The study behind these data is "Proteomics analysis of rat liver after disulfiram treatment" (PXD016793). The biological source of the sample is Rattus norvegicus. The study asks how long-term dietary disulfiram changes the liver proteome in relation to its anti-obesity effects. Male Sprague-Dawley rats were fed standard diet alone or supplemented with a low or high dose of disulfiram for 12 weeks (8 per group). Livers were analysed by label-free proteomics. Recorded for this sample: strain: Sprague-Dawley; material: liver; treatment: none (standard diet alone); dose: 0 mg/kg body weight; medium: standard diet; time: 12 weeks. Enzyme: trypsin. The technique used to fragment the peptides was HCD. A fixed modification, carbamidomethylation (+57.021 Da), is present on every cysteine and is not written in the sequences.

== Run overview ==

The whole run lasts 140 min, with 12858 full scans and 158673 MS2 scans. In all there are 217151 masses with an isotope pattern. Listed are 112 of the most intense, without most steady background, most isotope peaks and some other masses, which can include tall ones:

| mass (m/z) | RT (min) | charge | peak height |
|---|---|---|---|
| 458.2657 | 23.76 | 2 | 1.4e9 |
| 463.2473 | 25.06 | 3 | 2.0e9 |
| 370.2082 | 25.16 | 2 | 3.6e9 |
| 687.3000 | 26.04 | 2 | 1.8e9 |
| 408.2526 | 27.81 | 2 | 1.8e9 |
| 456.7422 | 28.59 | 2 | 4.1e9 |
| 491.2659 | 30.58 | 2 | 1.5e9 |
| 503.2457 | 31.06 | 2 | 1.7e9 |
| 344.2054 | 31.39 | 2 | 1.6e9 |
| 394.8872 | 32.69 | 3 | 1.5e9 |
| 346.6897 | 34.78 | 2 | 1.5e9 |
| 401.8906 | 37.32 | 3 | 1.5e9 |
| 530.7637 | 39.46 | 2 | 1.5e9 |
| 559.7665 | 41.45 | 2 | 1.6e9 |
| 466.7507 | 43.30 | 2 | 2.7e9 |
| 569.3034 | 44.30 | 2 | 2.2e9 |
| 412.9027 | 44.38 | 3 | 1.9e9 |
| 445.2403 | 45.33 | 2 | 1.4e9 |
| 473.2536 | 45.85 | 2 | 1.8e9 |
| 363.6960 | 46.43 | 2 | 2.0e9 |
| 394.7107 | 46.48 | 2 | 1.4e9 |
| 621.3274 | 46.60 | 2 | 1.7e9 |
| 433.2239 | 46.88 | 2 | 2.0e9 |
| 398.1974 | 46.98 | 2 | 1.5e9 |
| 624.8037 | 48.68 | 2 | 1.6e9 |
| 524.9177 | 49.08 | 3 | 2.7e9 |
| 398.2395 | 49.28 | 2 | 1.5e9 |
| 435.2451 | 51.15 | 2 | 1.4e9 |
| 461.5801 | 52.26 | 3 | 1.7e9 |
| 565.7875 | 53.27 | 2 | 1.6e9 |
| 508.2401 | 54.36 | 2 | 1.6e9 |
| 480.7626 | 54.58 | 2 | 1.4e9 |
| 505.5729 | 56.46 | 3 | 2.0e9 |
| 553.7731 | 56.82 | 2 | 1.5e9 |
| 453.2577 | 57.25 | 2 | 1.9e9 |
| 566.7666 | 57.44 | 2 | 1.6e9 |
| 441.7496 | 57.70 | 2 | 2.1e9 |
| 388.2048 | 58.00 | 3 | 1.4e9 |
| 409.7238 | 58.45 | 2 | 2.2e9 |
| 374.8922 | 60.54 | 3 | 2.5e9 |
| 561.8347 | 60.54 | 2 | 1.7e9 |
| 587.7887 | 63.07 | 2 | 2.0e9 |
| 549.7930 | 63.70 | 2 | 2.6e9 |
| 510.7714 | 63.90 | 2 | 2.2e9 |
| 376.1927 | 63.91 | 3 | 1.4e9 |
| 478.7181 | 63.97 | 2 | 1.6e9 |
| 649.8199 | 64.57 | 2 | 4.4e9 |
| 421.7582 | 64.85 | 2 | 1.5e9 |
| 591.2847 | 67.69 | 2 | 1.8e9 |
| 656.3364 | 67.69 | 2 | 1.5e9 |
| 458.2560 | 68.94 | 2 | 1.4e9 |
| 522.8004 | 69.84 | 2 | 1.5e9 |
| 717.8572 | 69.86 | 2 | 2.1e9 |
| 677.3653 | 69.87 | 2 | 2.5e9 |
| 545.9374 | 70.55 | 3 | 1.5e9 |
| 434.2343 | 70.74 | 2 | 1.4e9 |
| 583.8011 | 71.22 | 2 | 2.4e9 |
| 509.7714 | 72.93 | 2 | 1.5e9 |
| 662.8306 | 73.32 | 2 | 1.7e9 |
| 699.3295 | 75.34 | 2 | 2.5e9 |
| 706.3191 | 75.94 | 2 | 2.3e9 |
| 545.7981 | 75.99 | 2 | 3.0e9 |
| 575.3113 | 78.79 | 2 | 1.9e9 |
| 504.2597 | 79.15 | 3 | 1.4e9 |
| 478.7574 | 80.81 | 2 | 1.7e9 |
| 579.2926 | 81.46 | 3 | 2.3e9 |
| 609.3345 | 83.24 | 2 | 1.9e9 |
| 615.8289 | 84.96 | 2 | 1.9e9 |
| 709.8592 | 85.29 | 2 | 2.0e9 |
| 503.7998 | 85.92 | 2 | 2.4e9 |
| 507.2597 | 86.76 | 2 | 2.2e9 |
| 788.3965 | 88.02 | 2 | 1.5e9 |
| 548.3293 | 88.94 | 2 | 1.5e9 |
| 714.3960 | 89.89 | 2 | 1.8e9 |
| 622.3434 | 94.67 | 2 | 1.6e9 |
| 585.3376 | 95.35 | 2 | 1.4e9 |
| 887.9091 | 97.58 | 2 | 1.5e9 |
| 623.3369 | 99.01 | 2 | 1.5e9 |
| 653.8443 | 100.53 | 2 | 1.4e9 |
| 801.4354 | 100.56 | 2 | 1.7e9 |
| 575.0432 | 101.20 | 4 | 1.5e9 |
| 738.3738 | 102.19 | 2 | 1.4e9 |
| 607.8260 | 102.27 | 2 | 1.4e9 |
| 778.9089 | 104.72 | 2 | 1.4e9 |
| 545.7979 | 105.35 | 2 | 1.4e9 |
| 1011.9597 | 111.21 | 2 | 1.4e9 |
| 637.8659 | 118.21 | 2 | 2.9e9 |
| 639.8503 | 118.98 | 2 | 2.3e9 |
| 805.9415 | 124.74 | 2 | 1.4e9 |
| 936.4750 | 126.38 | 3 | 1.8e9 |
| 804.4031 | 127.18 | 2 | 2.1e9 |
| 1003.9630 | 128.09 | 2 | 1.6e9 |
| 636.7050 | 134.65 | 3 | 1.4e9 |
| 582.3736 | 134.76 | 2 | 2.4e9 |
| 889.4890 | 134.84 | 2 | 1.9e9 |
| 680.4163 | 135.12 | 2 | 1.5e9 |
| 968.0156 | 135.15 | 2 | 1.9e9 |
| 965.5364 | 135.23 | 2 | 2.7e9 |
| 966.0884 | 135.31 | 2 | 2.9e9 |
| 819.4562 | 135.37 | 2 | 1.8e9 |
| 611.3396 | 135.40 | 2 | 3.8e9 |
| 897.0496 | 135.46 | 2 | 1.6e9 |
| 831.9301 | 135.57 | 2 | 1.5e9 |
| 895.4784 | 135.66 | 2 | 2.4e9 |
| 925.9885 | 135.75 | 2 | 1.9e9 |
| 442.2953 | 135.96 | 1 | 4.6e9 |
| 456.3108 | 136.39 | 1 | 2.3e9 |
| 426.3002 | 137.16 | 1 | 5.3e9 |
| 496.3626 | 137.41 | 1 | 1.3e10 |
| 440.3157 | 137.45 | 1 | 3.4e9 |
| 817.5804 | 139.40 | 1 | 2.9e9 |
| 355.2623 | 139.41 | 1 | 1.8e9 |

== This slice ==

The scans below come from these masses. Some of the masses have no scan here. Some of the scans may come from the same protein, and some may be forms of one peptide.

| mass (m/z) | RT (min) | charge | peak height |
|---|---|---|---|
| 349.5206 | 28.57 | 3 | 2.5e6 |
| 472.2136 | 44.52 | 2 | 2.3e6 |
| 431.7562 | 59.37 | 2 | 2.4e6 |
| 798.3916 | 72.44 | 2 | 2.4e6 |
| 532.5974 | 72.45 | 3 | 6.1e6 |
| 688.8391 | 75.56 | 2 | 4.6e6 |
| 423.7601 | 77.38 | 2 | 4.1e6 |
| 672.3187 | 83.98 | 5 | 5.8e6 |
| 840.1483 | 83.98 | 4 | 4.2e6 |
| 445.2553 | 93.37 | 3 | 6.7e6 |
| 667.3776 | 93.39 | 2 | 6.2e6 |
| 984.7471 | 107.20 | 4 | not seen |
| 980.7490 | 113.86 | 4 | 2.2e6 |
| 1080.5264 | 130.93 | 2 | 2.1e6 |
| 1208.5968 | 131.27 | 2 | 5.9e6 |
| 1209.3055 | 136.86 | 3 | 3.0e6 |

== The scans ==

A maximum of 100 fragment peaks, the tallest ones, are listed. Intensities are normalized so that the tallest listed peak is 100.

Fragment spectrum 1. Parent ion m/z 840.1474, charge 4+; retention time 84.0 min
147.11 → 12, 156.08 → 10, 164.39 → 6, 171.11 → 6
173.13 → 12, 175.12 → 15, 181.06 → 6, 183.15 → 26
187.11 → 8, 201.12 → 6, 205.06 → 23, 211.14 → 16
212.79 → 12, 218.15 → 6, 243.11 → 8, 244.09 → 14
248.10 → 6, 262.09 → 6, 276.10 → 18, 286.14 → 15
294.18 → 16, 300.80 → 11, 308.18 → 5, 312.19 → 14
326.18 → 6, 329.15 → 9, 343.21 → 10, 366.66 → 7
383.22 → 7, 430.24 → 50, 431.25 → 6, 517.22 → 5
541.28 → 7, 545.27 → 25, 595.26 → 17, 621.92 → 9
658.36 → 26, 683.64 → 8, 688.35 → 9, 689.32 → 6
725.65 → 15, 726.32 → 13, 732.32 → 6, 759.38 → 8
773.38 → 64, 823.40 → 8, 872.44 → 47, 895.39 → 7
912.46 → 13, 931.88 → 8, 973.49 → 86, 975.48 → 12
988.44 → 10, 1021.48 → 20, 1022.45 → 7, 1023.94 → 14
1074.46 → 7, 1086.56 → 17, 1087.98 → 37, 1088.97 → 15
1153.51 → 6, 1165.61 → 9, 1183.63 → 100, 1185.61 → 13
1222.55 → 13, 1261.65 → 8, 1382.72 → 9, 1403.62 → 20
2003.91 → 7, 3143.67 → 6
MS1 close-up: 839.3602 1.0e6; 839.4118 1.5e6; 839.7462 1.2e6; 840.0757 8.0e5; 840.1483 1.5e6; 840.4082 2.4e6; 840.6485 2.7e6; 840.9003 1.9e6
Assignments:
y_1: 175.12
y_3: 343.21
y_4: 430.24
y_5: 545.27
y_6: 658.36
y_7: 773.38
y_8: 872.44
y_9: 973.49
y_10: 1086.56
y_11: 1183.63
y_13: 1382.72
b_3: 329.15
b_5: 595.26
b_6: 732.32
b_6^2: 366.66
b_7: 895.39
b_15^2: 931.88
b_16^2: 988.44
b_17^2: 1023.94
b_18^2: 1087.98
b_18^3: 725.65
y_3-NH3: 326.18
y_11-H2O: 1165.61
b_3-H2O^2: 156.08
int. GL: 171.11
int. TV-CO: 173.13
int. PL-CO: 183.15
int. TV: 201.12
int. PL: 211.14
int. PLT-H2O: 294.18
int. PLT: 312.19
Peptide call: RGDEHHYQCQVEHEGLAQPLTVDLDSPAR - 99%

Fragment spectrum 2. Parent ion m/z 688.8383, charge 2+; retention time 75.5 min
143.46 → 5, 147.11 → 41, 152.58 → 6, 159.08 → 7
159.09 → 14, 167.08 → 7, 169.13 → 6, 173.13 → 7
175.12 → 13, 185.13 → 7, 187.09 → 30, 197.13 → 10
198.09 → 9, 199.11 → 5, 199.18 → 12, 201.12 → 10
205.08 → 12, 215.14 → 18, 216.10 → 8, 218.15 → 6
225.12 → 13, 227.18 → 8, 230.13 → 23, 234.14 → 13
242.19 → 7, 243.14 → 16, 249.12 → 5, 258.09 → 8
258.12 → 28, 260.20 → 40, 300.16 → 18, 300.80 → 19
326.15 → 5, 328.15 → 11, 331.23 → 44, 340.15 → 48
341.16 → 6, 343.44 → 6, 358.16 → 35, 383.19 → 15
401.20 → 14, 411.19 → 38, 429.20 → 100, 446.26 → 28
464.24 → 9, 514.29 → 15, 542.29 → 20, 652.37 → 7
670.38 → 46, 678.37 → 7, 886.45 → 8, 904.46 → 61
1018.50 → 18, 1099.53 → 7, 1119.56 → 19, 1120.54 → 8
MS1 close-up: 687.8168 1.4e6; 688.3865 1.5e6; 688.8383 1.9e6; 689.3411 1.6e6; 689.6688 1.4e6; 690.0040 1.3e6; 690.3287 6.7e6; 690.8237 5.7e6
Assignments:
y_1: 147.11
y_2: 234.14
y_4: 464.24
y_6: 678.37
y_8: 904.46
y_9: 1018.50
y_10: 1119.56
b_2: 258.12
y_8-H2O: 886.45
b_3-H2O: 341.16
a_2: 230.13
int. PET: 328.15
int. PETLT: 542.29
imm W: 159.09
Peptide call: AWTNPETLTESK - 99%

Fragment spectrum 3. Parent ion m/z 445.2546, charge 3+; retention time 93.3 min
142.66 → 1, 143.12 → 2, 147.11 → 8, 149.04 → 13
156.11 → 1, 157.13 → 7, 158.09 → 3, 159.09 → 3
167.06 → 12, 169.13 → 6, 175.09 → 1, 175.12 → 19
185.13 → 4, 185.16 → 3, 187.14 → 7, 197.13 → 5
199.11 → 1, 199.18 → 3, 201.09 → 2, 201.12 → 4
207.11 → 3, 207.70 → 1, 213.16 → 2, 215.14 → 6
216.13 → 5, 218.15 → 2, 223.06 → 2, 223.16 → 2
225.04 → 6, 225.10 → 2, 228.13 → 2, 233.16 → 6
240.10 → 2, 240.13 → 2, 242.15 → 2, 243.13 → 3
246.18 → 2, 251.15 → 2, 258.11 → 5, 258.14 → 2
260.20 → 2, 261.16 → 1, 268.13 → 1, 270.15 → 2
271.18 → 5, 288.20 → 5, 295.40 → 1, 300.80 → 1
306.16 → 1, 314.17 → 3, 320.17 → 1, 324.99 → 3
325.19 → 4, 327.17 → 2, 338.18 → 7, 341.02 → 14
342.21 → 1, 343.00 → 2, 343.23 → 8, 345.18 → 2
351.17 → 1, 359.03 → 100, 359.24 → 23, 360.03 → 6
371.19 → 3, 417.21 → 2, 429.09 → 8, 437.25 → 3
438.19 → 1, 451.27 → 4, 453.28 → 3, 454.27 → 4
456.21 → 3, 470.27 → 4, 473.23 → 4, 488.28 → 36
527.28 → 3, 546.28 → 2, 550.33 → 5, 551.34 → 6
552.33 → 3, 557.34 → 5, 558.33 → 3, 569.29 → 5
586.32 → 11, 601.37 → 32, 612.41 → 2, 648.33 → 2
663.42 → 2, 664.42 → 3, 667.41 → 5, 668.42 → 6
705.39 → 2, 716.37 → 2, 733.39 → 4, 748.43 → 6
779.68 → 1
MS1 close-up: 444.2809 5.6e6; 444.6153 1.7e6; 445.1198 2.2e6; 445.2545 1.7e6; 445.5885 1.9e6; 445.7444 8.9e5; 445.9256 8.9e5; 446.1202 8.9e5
Assignments:
y_1: 175.12
y_2: 288.20
y_3: 359.24
y_4: 488.28
y_5: 601.37
y_6: 748.43
b_2: 216.13
b_3: 345.18
b_4: 473.23
b_5: 586.32
b_6: 733.39
y_1-NH3: 158.09
y_2-NH3: 271.18
y_3-NH3: 342.21
y_4-H2O: 470.27
b_2-NH3: 199.11
b_3-H2O: 327.17
b_4-NH3: 456.21
b_5-NH3: 569.29
b_6-NH3: 716.37
a_5: 558.33
a_6: 705.39
int. LEA: 314.17
int. EQL: 371.19
Peptide call: SKEQLFLEAIR - 99%
Another precursor seems to contribute: ISHLVLPVQPVK (3+, m/z 443.95): y_1 147.11, b_2 201.12, y_2 246.18, b_3 338.18, y_3 343.23, b_4 451.27, b_5 550.33, b_6 663.42, y_6 667.41

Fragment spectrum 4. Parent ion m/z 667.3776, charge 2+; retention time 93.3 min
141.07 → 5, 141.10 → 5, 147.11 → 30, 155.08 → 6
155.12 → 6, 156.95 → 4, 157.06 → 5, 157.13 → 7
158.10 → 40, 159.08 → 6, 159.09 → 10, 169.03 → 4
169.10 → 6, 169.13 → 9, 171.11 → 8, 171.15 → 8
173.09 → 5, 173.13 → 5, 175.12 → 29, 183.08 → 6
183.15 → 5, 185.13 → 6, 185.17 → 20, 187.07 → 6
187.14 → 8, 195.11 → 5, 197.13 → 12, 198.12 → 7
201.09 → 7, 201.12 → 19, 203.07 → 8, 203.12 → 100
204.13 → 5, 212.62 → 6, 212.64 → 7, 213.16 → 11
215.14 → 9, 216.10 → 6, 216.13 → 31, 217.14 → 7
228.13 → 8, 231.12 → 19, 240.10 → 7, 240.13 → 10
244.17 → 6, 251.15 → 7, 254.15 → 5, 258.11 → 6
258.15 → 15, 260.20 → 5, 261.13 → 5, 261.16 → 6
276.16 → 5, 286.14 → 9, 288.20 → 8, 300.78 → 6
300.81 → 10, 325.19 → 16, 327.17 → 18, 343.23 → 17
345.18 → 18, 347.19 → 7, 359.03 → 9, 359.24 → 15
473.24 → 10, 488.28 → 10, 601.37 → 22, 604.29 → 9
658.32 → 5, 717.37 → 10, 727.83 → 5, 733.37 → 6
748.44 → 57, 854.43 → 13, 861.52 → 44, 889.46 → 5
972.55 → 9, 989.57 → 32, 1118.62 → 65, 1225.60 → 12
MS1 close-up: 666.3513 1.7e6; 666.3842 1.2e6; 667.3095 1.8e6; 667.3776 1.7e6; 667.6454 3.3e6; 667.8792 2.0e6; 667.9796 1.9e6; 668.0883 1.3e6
The same neutral mass as scan 3, at another charge and at about the same time. Shared peaks include scan 3's b_3, b_4, y_1, y_2, y_3, y_4, y_5 and y_6.
Assignments:
y_1: 175.12
y_2: 288.20
y_3: 359.24
y_4: 488.28
y_5: 601.37
y_6: 748.44
y_7: 861.52
y_8: 989.57
y_9: 1118.62
b_2: 216.13
b_3: 345.18
b_4: 473.24
y_8-NH3: 972.55
b_2-H2O: 198.12
b_3-H2O: 327.17
b_2 13C: 217.14
Peptide call: SKEQLFLEAIR - 99%

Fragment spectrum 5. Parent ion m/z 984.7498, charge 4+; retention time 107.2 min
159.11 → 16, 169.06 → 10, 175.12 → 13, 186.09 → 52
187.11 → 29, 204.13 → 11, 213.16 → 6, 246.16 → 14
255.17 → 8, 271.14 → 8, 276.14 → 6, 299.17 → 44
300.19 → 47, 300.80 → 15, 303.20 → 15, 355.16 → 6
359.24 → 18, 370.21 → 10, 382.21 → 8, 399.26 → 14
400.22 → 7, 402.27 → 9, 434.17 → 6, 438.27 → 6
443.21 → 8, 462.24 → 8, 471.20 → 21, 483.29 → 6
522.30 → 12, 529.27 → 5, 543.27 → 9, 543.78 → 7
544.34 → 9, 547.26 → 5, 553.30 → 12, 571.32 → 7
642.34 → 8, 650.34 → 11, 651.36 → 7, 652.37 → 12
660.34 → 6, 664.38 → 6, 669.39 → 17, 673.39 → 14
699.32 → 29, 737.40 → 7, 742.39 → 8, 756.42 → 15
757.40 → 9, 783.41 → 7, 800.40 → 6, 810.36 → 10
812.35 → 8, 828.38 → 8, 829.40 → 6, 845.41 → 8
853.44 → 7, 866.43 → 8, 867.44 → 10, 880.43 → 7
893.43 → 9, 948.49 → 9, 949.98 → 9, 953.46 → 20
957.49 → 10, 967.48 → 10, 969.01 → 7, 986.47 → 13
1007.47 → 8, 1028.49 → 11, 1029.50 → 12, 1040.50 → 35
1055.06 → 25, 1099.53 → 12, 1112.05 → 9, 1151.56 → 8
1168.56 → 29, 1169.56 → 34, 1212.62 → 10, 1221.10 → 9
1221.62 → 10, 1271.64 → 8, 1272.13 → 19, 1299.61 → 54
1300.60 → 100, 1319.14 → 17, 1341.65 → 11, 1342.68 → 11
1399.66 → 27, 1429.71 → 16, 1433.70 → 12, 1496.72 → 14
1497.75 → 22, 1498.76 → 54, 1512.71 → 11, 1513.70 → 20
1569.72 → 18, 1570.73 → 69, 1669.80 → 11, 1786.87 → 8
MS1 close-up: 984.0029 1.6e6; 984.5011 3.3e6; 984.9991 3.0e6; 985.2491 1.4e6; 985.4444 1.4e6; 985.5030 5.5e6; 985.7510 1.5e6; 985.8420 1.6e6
Assignments:
y_2: 204.13
y_3: 303.20
y_4: 402.27
y_7: 756.42
y_9: 957.49
y_13: 1433.70
y_19^2: 1007.47
y_25^2: 1319.14
b_2: 187.11
b_4: 462.24
b_8: 948.49
b_9^2: 543.27
b_10^3: 400.22
b_11^2: 650.34
y_6-NH3: 642.34
y_7-NH3^2: 370.21
b_5-H2O^2: 271.14
b_24-H2O^2: 1271.64
b_24-NH3^2: 1272.13
a_2: 159.11
Peptide call: VSM(ox)KPEFLHLTPGVQLETGGDHLGQQYNSPQEVVGK - 90%
Another precursor seems to contribute: GQILTM(ox)ANPIIGNGGAPDTTARDELGLNK (3+, m/z 985.17): b_2 186.09, b_3 299.17, y_5 544.34, b_6 660.34, y_6 673.39, b_8 845.41

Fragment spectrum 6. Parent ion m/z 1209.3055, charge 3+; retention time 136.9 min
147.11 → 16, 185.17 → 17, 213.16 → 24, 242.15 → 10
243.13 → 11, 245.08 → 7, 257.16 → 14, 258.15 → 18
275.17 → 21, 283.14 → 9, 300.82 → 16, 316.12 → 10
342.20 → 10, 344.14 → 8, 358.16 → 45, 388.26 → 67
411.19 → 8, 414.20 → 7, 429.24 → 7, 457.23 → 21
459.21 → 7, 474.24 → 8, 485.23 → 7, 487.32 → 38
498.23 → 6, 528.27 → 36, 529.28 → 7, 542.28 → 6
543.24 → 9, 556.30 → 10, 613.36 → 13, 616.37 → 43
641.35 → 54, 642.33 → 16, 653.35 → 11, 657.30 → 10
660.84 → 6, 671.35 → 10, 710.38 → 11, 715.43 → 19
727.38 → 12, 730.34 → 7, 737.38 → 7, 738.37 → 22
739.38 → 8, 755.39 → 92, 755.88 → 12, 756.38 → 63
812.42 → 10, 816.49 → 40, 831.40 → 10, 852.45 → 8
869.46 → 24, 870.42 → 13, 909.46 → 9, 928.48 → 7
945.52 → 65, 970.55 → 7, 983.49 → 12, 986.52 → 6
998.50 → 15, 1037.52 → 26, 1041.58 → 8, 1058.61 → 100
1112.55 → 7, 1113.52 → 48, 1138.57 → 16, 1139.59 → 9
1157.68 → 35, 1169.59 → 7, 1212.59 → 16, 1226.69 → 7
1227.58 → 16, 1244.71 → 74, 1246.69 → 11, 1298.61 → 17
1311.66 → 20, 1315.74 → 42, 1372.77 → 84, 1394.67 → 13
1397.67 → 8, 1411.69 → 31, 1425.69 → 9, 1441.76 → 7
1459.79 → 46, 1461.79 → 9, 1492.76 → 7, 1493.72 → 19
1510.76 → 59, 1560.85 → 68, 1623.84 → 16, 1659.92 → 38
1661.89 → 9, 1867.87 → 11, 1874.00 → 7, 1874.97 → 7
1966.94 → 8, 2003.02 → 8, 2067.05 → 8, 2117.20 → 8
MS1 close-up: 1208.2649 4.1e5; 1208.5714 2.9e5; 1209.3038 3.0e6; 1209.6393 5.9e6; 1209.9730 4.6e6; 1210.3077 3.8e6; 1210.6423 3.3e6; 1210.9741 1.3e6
Assignments:
y_1: 147.11
y_2: 275.17
y_3: 388.26
y_4: 487.32
y_5: 616.37
y_6: 715.43
y_7: 816.49
y_8: 945.52
y_9: 1058.61
y_10: 1157.68
y_11: 1244.71
y_12: 1315.74
y_13: 1372.77
y_14: 1459.79
y_15: 1560.85
y_16: 1659.92
y_18: 1874.00
b_2: 213.16
b_3: 342.20
b_5: 528.27
b_6: 641.35
b_7: 755.39
b_8: 852.45
b_9: 909.46
b_10: 1037.52
b_11: 1138.57
b_12: 1298.61
b_13: 1411.69
b_14: 1510.76
b_15: 1623.84
y_2-H2O: 257.16
y_2-NH3: 258.15
y_8-NH3: 928.48
y_9-NH3: 1041.58
y_11-H2O: 1226.69
b_7-H2O: 737.38
b_7-NH3: 738.37
b_13-NH3: 1394.67
b_14-H2O: 1492.76
b_14-NH3: 1493.72
a_2: 185.17
a_6: 613.36
int. LQ: 242.15
int. EI: 243.13
int. ED: 245.08
int. PGQ: 283.14
int. EGE: 316.12
int. EDV: 344.14
int. IED: 358.16
int. GEIN: 414.20
int. VIED: 457.23
int. ETVE: 459.21
int. TCLV: 474.24
int. PGQTCL: 657.30
Peptide call: LVEGEINPGQTCLVIEDVVTSGASVLETVEVLQK - 99%

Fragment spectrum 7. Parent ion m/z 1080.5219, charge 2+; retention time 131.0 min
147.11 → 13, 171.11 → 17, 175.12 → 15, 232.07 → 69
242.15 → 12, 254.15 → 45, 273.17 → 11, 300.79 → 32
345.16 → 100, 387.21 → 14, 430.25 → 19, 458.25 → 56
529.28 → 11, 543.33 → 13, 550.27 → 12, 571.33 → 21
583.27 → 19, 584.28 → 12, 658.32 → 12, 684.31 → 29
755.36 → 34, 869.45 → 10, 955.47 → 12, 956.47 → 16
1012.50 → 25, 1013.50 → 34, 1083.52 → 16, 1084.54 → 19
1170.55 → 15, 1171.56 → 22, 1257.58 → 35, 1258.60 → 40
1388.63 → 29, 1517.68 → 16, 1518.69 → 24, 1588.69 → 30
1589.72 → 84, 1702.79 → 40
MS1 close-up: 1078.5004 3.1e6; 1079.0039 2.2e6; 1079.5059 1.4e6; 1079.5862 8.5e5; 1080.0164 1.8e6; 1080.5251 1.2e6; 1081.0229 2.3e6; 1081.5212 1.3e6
Assignments:
y_1: 147.11
y_5: 583.27
y_6: 684.31
y_7: 755.36
y_9: 955.47
y_10: 1012.50
y_11: 1083.52
y_12: 1170.55
y_13: 1257.58
y_14: 1388.63
y_15: 1517.68
y_16: 1588.69
b_2: 232.07
b_3: 345.16
b_4: 458.25
b_5: 571.33
a_4: 430.25
a_5: 543.33
int. CLL: 387.21
y_9 13C: 956.47
y_10 13C: 1013.50
y_12 13C: 1171.56
y_15 13C: 1518.69
Peptide call: ACLLIAEMSSAGSLATGDYTK at M+1 - 99%

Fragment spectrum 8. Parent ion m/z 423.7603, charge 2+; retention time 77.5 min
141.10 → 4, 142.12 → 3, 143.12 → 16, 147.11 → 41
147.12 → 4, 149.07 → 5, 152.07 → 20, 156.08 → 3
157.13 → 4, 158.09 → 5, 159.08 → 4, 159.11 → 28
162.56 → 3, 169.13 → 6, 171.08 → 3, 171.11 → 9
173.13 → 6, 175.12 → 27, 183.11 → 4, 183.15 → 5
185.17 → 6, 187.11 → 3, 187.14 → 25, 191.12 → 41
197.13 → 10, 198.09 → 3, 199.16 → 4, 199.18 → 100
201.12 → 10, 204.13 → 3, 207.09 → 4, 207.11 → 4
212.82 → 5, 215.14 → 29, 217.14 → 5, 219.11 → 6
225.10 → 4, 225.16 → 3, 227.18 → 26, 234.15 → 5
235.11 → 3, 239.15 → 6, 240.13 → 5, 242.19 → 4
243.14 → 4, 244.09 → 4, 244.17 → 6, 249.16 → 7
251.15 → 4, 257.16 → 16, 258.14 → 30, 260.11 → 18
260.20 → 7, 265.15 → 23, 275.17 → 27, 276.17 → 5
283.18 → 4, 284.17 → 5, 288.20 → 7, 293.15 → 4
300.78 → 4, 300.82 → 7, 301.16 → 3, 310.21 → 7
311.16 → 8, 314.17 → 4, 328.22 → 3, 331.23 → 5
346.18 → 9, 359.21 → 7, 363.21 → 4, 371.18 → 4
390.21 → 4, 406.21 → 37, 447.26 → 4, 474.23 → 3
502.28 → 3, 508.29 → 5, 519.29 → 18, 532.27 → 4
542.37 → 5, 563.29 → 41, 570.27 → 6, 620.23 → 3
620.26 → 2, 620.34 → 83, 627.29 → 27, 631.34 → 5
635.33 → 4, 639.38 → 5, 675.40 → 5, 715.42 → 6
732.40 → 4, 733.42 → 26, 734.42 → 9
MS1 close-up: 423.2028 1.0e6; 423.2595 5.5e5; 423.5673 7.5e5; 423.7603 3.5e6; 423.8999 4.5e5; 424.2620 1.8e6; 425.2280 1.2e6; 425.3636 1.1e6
Assignments:
y_1: 147.11
y_2: 275.17
y_3: 406.21
y_4: 519.29
y_5: 620.34
y_6: 733.42
b_2: 227.18
b_3: 328.22
y_2-H2O: 257.16
y_2-NH3: 258.14
y_6-H2O: 715.42
b_3-H2O: 310.21
a_2: 199.18
int. TLM: 346.18
int. TLMQ: 474.23
Peptide call: LLTLMQK - 99%

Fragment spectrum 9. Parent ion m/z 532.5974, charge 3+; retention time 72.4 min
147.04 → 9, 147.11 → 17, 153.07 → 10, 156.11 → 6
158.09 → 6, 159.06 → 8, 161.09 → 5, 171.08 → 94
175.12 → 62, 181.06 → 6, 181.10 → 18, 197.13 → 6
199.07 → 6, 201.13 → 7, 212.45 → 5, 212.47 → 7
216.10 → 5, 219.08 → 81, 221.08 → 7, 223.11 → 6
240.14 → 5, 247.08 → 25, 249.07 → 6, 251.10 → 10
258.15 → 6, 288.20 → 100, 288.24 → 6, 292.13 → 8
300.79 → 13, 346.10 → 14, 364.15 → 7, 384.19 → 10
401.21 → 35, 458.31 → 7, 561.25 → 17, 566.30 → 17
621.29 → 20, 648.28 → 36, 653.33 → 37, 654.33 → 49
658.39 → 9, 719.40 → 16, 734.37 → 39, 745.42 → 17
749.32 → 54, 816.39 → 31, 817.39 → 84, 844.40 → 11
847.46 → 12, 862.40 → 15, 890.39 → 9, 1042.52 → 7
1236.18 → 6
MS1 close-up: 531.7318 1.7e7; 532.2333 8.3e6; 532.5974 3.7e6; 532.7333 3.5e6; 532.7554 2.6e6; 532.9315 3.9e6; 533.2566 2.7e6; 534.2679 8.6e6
Assignments:
y_1: 175.12
y_3: 401.21
y_4: 561.25
y_5: 648.28
y_6: 749.32
y_7: 862.40
b_2: 258.15
b_5: 621.29
b_6: 734.37
b_7: 847.46
y_1-NH3: 158.09
y_3-NH3: 384.19
y_7-H2O: 844.40
b_2-H2O: 240.14
int. SEF: 364.15
Peptide call: KESEFLLTSCPER - 99%

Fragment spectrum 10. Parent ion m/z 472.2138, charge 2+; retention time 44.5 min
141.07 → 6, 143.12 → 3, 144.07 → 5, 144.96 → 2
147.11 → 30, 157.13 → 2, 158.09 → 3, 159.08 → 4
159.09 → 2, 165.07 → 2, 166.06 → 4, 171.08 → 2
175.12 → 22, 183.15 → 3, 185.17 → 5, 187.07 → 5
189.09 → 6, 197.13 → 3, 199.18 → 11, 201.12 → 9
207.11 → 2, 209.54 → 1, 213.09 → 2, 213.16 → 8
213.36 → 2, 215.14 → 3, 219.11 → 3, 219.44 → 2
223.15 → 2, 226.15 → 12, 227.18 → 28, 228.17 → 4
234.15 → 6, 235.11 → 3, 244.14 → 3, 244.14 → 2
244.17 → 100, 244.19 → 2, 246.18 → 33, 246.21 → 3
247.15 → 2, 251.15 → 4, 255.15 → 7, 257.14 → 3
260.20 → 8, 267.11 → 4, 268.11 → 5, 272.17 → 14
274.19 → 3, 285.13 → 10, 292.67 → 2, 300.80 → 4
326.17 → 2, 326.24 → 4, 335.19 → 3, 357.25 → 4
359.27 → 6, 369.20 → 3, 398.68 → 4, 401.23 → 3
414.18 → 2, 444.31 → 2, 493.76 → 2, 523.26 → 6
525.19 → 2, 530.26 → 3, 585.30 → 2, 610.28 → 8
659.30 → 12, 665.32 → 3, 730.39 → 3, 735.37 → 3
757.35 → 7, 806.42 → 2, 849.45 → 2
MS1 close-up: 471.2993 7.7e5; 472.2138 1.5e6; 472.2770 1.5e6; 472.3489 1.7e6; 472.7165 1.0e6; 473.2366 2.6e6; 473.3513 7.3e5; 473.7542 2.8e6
Assignments:
y_1: 147.11
y_2: 234.15
y_3: 335.19
y_5: 523.26
y_6: 610.28
y_7: 757.35
b_2: 187.07
a_2: 159.08
Peptide call: ADFSGMTSK - 90%

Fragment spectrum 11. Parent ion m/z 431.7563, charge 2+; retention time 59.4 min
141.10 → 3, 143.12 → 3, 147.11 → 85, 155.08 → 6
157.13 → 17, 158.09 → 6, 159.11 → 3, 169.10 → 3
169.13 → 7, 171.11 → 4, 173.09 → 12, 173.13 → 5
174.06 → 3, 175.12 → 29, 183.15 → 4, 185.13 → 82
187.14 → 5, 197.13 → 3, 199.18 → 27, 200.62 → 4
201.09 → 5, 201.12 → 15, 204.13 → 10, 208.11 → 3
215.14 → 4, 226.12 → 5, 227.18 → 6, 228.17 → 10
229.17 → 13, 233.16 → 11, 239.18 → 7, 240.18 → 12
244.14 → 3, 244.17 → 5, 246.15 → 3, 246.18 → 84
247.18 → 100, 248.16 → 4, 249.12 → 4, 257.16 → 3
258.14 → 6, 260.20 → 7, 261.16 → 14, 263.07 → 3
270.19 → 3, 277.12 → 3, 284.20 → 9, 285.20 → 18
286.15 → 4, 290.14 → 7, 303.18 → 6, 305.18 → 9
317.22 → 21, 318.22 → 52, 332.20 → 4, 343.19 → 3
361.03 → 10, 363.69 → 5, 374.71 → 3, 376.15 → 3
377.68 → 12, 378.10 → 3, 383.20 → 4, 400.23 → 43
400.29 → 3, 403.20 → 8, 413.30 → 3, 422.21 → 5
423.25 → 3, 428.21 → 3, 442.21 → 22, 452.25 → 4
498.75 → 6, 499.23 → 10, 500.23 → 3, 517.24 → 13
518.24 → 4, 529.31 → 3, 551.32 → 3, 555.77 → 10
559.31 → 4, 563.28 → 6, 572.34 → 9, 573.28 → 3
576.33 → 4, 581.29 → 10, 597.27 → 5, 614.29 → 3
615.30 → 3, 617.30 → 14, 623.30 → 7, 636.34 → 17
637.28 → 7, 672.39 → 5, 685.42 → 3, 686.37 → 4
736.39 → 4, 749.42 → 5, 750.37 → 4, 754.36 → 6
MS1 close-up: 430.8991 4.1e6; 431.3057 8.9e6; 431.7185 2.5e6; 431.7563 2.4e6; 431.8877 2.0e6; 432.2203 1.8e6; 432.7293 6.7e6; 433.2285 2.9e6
Relative to scan 8, the neutral mass is about 15.99 Da heavier. The peaks in common include that scan's b_2 and y_1. Shifted by that mass: that scan's y_3 to 422.21, y_5 to 636.34, y_6 to 749.42.
Assignments:
y_1: 147.11
y_3: 422.21
y_5: 636.34
y_6: 749.42
b_2: 227.18
y_2-H2O: 257.16
y_2-NH3: 258.14
y_5-CH4SO: 572.34
y_6-CH4SO: 685.42
a_2: 199.18
Peptide call: LLTLM(ox)QK - 60%; LIDKM(ox)VK - 5%; something else - 35%
The evidence is split between these peptides.

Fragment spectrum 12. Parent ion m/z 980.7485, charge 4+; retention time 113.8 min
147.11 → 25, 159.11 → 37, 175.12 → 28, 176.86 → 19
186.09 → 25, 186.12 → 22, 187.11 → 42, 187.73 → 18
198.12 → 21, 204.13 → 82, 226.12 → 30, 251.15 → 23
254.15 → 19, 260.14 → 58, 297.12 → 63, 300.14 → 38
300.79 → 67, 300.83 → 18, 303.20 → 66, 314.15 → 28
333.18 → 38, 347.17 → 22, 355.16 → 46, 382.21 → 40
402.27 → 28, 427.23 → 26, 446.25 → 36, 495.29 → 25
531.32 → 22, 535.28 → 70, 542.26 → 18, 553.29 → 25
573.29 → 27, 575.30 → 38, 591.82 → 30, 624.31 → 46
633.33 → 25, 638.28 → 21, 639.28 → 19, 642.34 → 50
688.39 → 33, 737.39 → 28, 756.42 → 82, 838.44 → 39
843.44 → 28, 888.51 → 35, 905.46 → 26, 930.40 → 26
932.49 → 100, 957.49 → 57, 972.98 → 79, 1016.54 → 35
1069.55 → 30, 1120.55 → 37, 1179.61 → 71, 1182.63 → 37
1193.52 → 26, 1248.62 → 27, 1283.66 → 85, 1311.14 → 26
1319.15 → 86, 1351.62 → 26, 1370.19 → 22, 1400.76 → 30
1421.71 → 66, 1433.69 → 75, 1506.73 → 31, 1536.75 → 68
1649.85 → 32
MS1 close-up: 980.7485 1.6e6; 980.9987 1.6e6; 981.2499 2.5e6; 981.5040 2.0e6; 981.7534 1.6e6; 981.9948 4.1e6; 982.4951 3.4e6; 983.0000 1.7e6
Against scan 5, this peptide measures about 16.01 Da lighter. The peaks in common include that scan's b_2, y_2, y_3, y_4, y_7, y_9, y_13 and y_25^2. Shifted by that mass, divided by the ion's charge: scan 5's b_8 to 932.49, b_9^2 to 535.28, b_11^2 to 642.34.
Assignments:
y_1: 147.11
y_2: 204.13
y_3: 303.20
y_4: 402.27
y_5: 531.32
y_7: 756.42
y_9: 957.49
y_10: 1120.55
y_11: 1248.62
y_13: 1433.69
y_25^2: 1319.15
b_2: 187.11
b_8: 932.49
b_9: 1069.55
b_9^2: 535.28
b_10: 1182.63
b_10^2: 591.82
b_11: 1283.66
b_11^2: 642.34
y_2-H2O: 186.12
b_3-H2O: 300.14
b_11-H2O^2: 633.33
a_2: 159.11
int. GQ: 186.09
int. PQ: 226.12
int. LH: 251.15
int. PGV: 254.15
int. MK: 260.14
int. GQQ: 314.15
int. SMK: 347.17
int. PQE: 355.16
int. PGVQ: 382.21
int. LGQQ: 427.23
int. PGVQL: 495.29
int. PEFLH: 624.31
int. PEFLHL: 737.39
Peptide call: VSMKPEFLHLTPGVQLETGGDHLGQQYNSPQEVVGK - 90%

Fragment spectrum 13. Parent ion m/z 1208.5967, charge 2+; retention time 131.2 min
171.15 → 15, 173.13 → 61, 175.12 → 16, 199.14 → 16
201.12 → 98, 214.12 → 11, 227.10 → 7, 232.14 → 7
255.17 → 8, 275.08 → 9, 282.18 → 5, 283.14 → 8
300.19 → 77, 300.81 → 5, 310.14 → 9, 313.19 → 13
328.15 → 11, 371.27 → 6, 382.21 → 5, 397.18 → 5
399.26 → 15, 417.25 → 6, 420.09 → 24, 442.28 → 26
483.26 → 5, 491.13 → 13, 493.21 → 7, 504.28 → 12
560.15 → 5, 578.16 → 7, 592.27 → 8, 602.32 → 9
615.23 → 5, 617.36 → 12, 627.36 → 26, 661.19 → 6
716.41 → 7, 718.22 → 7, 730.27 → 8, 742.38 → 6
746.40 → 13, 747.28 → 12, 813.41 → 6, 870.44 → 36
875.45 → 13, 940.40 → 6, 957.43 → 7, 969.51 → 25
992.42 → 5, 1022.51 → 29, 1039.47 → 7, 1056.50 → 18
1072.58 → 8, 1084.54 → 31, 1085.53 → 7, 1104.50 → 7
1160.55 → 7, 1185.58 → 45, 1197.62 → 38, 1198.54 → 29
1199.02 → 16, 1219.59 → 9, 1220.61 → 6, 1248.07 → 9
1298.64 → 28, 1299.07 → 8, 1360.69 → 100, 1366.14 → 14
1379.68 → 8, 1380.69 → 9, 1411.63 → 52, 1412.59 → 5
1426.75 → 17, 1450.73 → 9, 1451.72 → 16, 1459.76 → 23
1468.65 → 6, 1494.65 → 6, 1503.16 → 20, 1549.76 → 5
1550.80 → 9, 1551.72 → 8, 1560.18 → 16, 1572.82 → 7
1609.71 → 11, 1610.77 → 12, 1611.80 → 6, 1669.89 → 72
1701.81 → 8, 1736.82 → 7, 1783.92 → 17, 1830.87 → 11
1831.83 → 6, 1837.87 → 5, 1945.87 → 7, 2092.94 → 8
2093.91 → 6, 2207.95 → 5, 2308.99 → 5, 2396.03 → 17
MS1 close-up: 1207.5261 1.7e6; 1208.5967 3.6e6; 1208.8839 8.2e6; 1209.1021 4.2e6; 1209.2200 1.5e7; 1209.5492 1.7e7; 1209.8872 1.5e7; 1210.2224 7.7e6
Assignments:
y_1: 175.12
y_2: 232.14
y_4: 442.28
y_6: 627.36
y_7: 742.38
y_8: 813.41
y_9: 870.44
y_10: 969.51
y_11: 1084.54
y_12: 1197.62
y_13: 1360.69
y_14: 1459.76
y_15: 1572.82
y_16: 1669.89
y_17: 1783.92
b_8: 747.28
b_10: 957.43
b_11: 1056.50
b_7-H2O: 615.23
b_8-NH3: 730.27
b_10-NH3: 940.40
b_11-NH3: 1039.47
int. GQP: 283.14
Peptide call: GAN(deam)SSSQNPLVYLDVGADGQPLGR - 75%; GANSSSQ(deam)NPLVYLDVGADGQPLGR - 15%
The peaks do not settle the modification site.

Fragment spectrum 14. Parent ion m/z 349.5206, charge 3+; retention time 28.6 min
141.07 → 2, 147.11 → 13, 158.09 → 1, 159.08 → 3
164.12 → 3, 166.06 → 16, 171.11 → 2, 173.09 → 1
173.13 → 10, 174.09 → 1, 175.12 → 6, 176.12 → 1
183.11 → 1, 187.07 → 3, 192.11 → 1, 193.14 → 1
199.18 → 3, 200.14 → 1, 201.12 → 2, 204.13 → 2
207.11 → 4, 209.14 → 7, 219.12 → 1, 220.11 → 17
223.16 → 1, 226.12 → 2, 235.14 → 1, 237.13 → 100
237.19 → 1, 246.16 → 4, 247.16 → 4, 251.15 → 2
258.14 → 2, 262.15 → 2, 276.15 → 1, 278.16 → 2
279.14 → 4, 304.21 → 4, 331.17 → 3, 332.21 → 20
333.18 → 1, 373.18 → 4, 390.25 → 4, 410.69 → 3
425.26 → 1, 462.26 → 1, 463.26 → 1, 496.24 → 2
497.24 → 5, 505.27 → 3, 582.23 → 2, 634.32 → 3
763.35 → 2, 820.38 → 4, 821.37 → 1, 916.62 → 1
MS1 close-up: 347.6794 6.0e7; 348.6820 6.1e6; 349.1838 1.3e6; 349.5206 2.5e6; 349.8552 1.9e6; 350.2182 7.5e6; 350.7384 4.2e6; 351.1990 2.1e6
Assignments:
y_1: 175.12
y_2: 262.15
y_3: 390.25
y_4: 505.27
y_5: 634.32
y_6: 763.35
y_7: 820.38
y_7^2: 410.69
y_1-NH3: 158.09
y_6-H2O^2: 373.18
a_2: 199.18
Peptide call: ILGEEDKSR - 90%

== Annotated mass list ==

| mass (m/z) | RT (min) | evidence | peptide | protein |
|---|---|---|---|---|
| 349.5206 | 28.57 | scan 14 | ILGEEDKSR | Serpinb8 |
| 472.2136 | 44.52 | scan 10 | ADFSGMTSK | Serpinb8 |
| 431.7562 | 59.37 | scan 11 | LLTLM(ox)QK (uncertain) | Umps, if the peptide is right |
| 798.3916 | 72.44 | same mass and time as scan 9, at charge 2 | KESEFLLTSCPER | Fcgrt |
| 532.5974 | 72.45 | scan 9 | KESEFLLTSCPER | Fcgrt |
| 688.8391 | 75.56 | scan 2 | AWTNPETLTESK | Serpinb8 |
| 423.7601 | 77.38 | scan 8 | LLTLMQK | Umps |
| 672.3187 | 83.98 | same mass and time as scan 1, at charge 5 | RGDEHHYQCQVEHEGLAQPLTVDLDSPAR | Fcgrt |
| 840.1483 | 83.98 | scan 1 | RGDEHHYQCQVEHEGLAQPLTVDLDSPAR | Fcgrt |
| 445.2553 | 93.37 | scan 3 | SKEQLFLEAIR | Fcgrt |
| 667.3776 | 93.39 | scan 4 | SKEQLFLEAIR | Fcgrt |
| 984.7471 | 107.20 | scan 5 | VSM(ox)KPEFLHLTPGVQLETGGDHLGQQYNSPQEVVGK | Umps |
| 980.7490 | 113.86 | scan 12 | VSMKPEFLHLTPGVQLETGGDHLGQQYNSPQEVVGK | Umps |
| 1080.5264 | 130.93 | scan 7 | ACLLIAEMSSAGSLATGDYTK at M+1 | Umps |
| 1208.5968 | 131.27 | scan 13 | GAN(deam)SSSQNPLVYLDVGADGQPLGR (site uncertain) | Ppif |
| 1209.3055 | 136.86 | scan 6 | LVEGEINPGQTCLVIEDVVTSGASVLETVEVLQK | Umps |

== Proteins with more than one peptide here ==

- Scans 1, 3, 4 and 9: 3 peptides of IgG receptor FcRn large subunit p51 (Fcgrt, P13599). These scans cover residues 92-102, 174-186 and 268-296 of its 366 residues.
- Scans 2, 10 and 14: 3 peptides of Serpin B12 (Serpinb8, A6JSW1). These scans cover residues 18-26, 253-264 and 298-306 of its 375 residues.
- Scans 5, 6, 7, 8 and 12: 4 peptides of Uridine 5'-monophosphate synthase (Umps, A6IRJ8). These scans cover residues 108-141, 243-249, 364-384 and 406-441 of its 481 residues. Scan 11 may belong here too.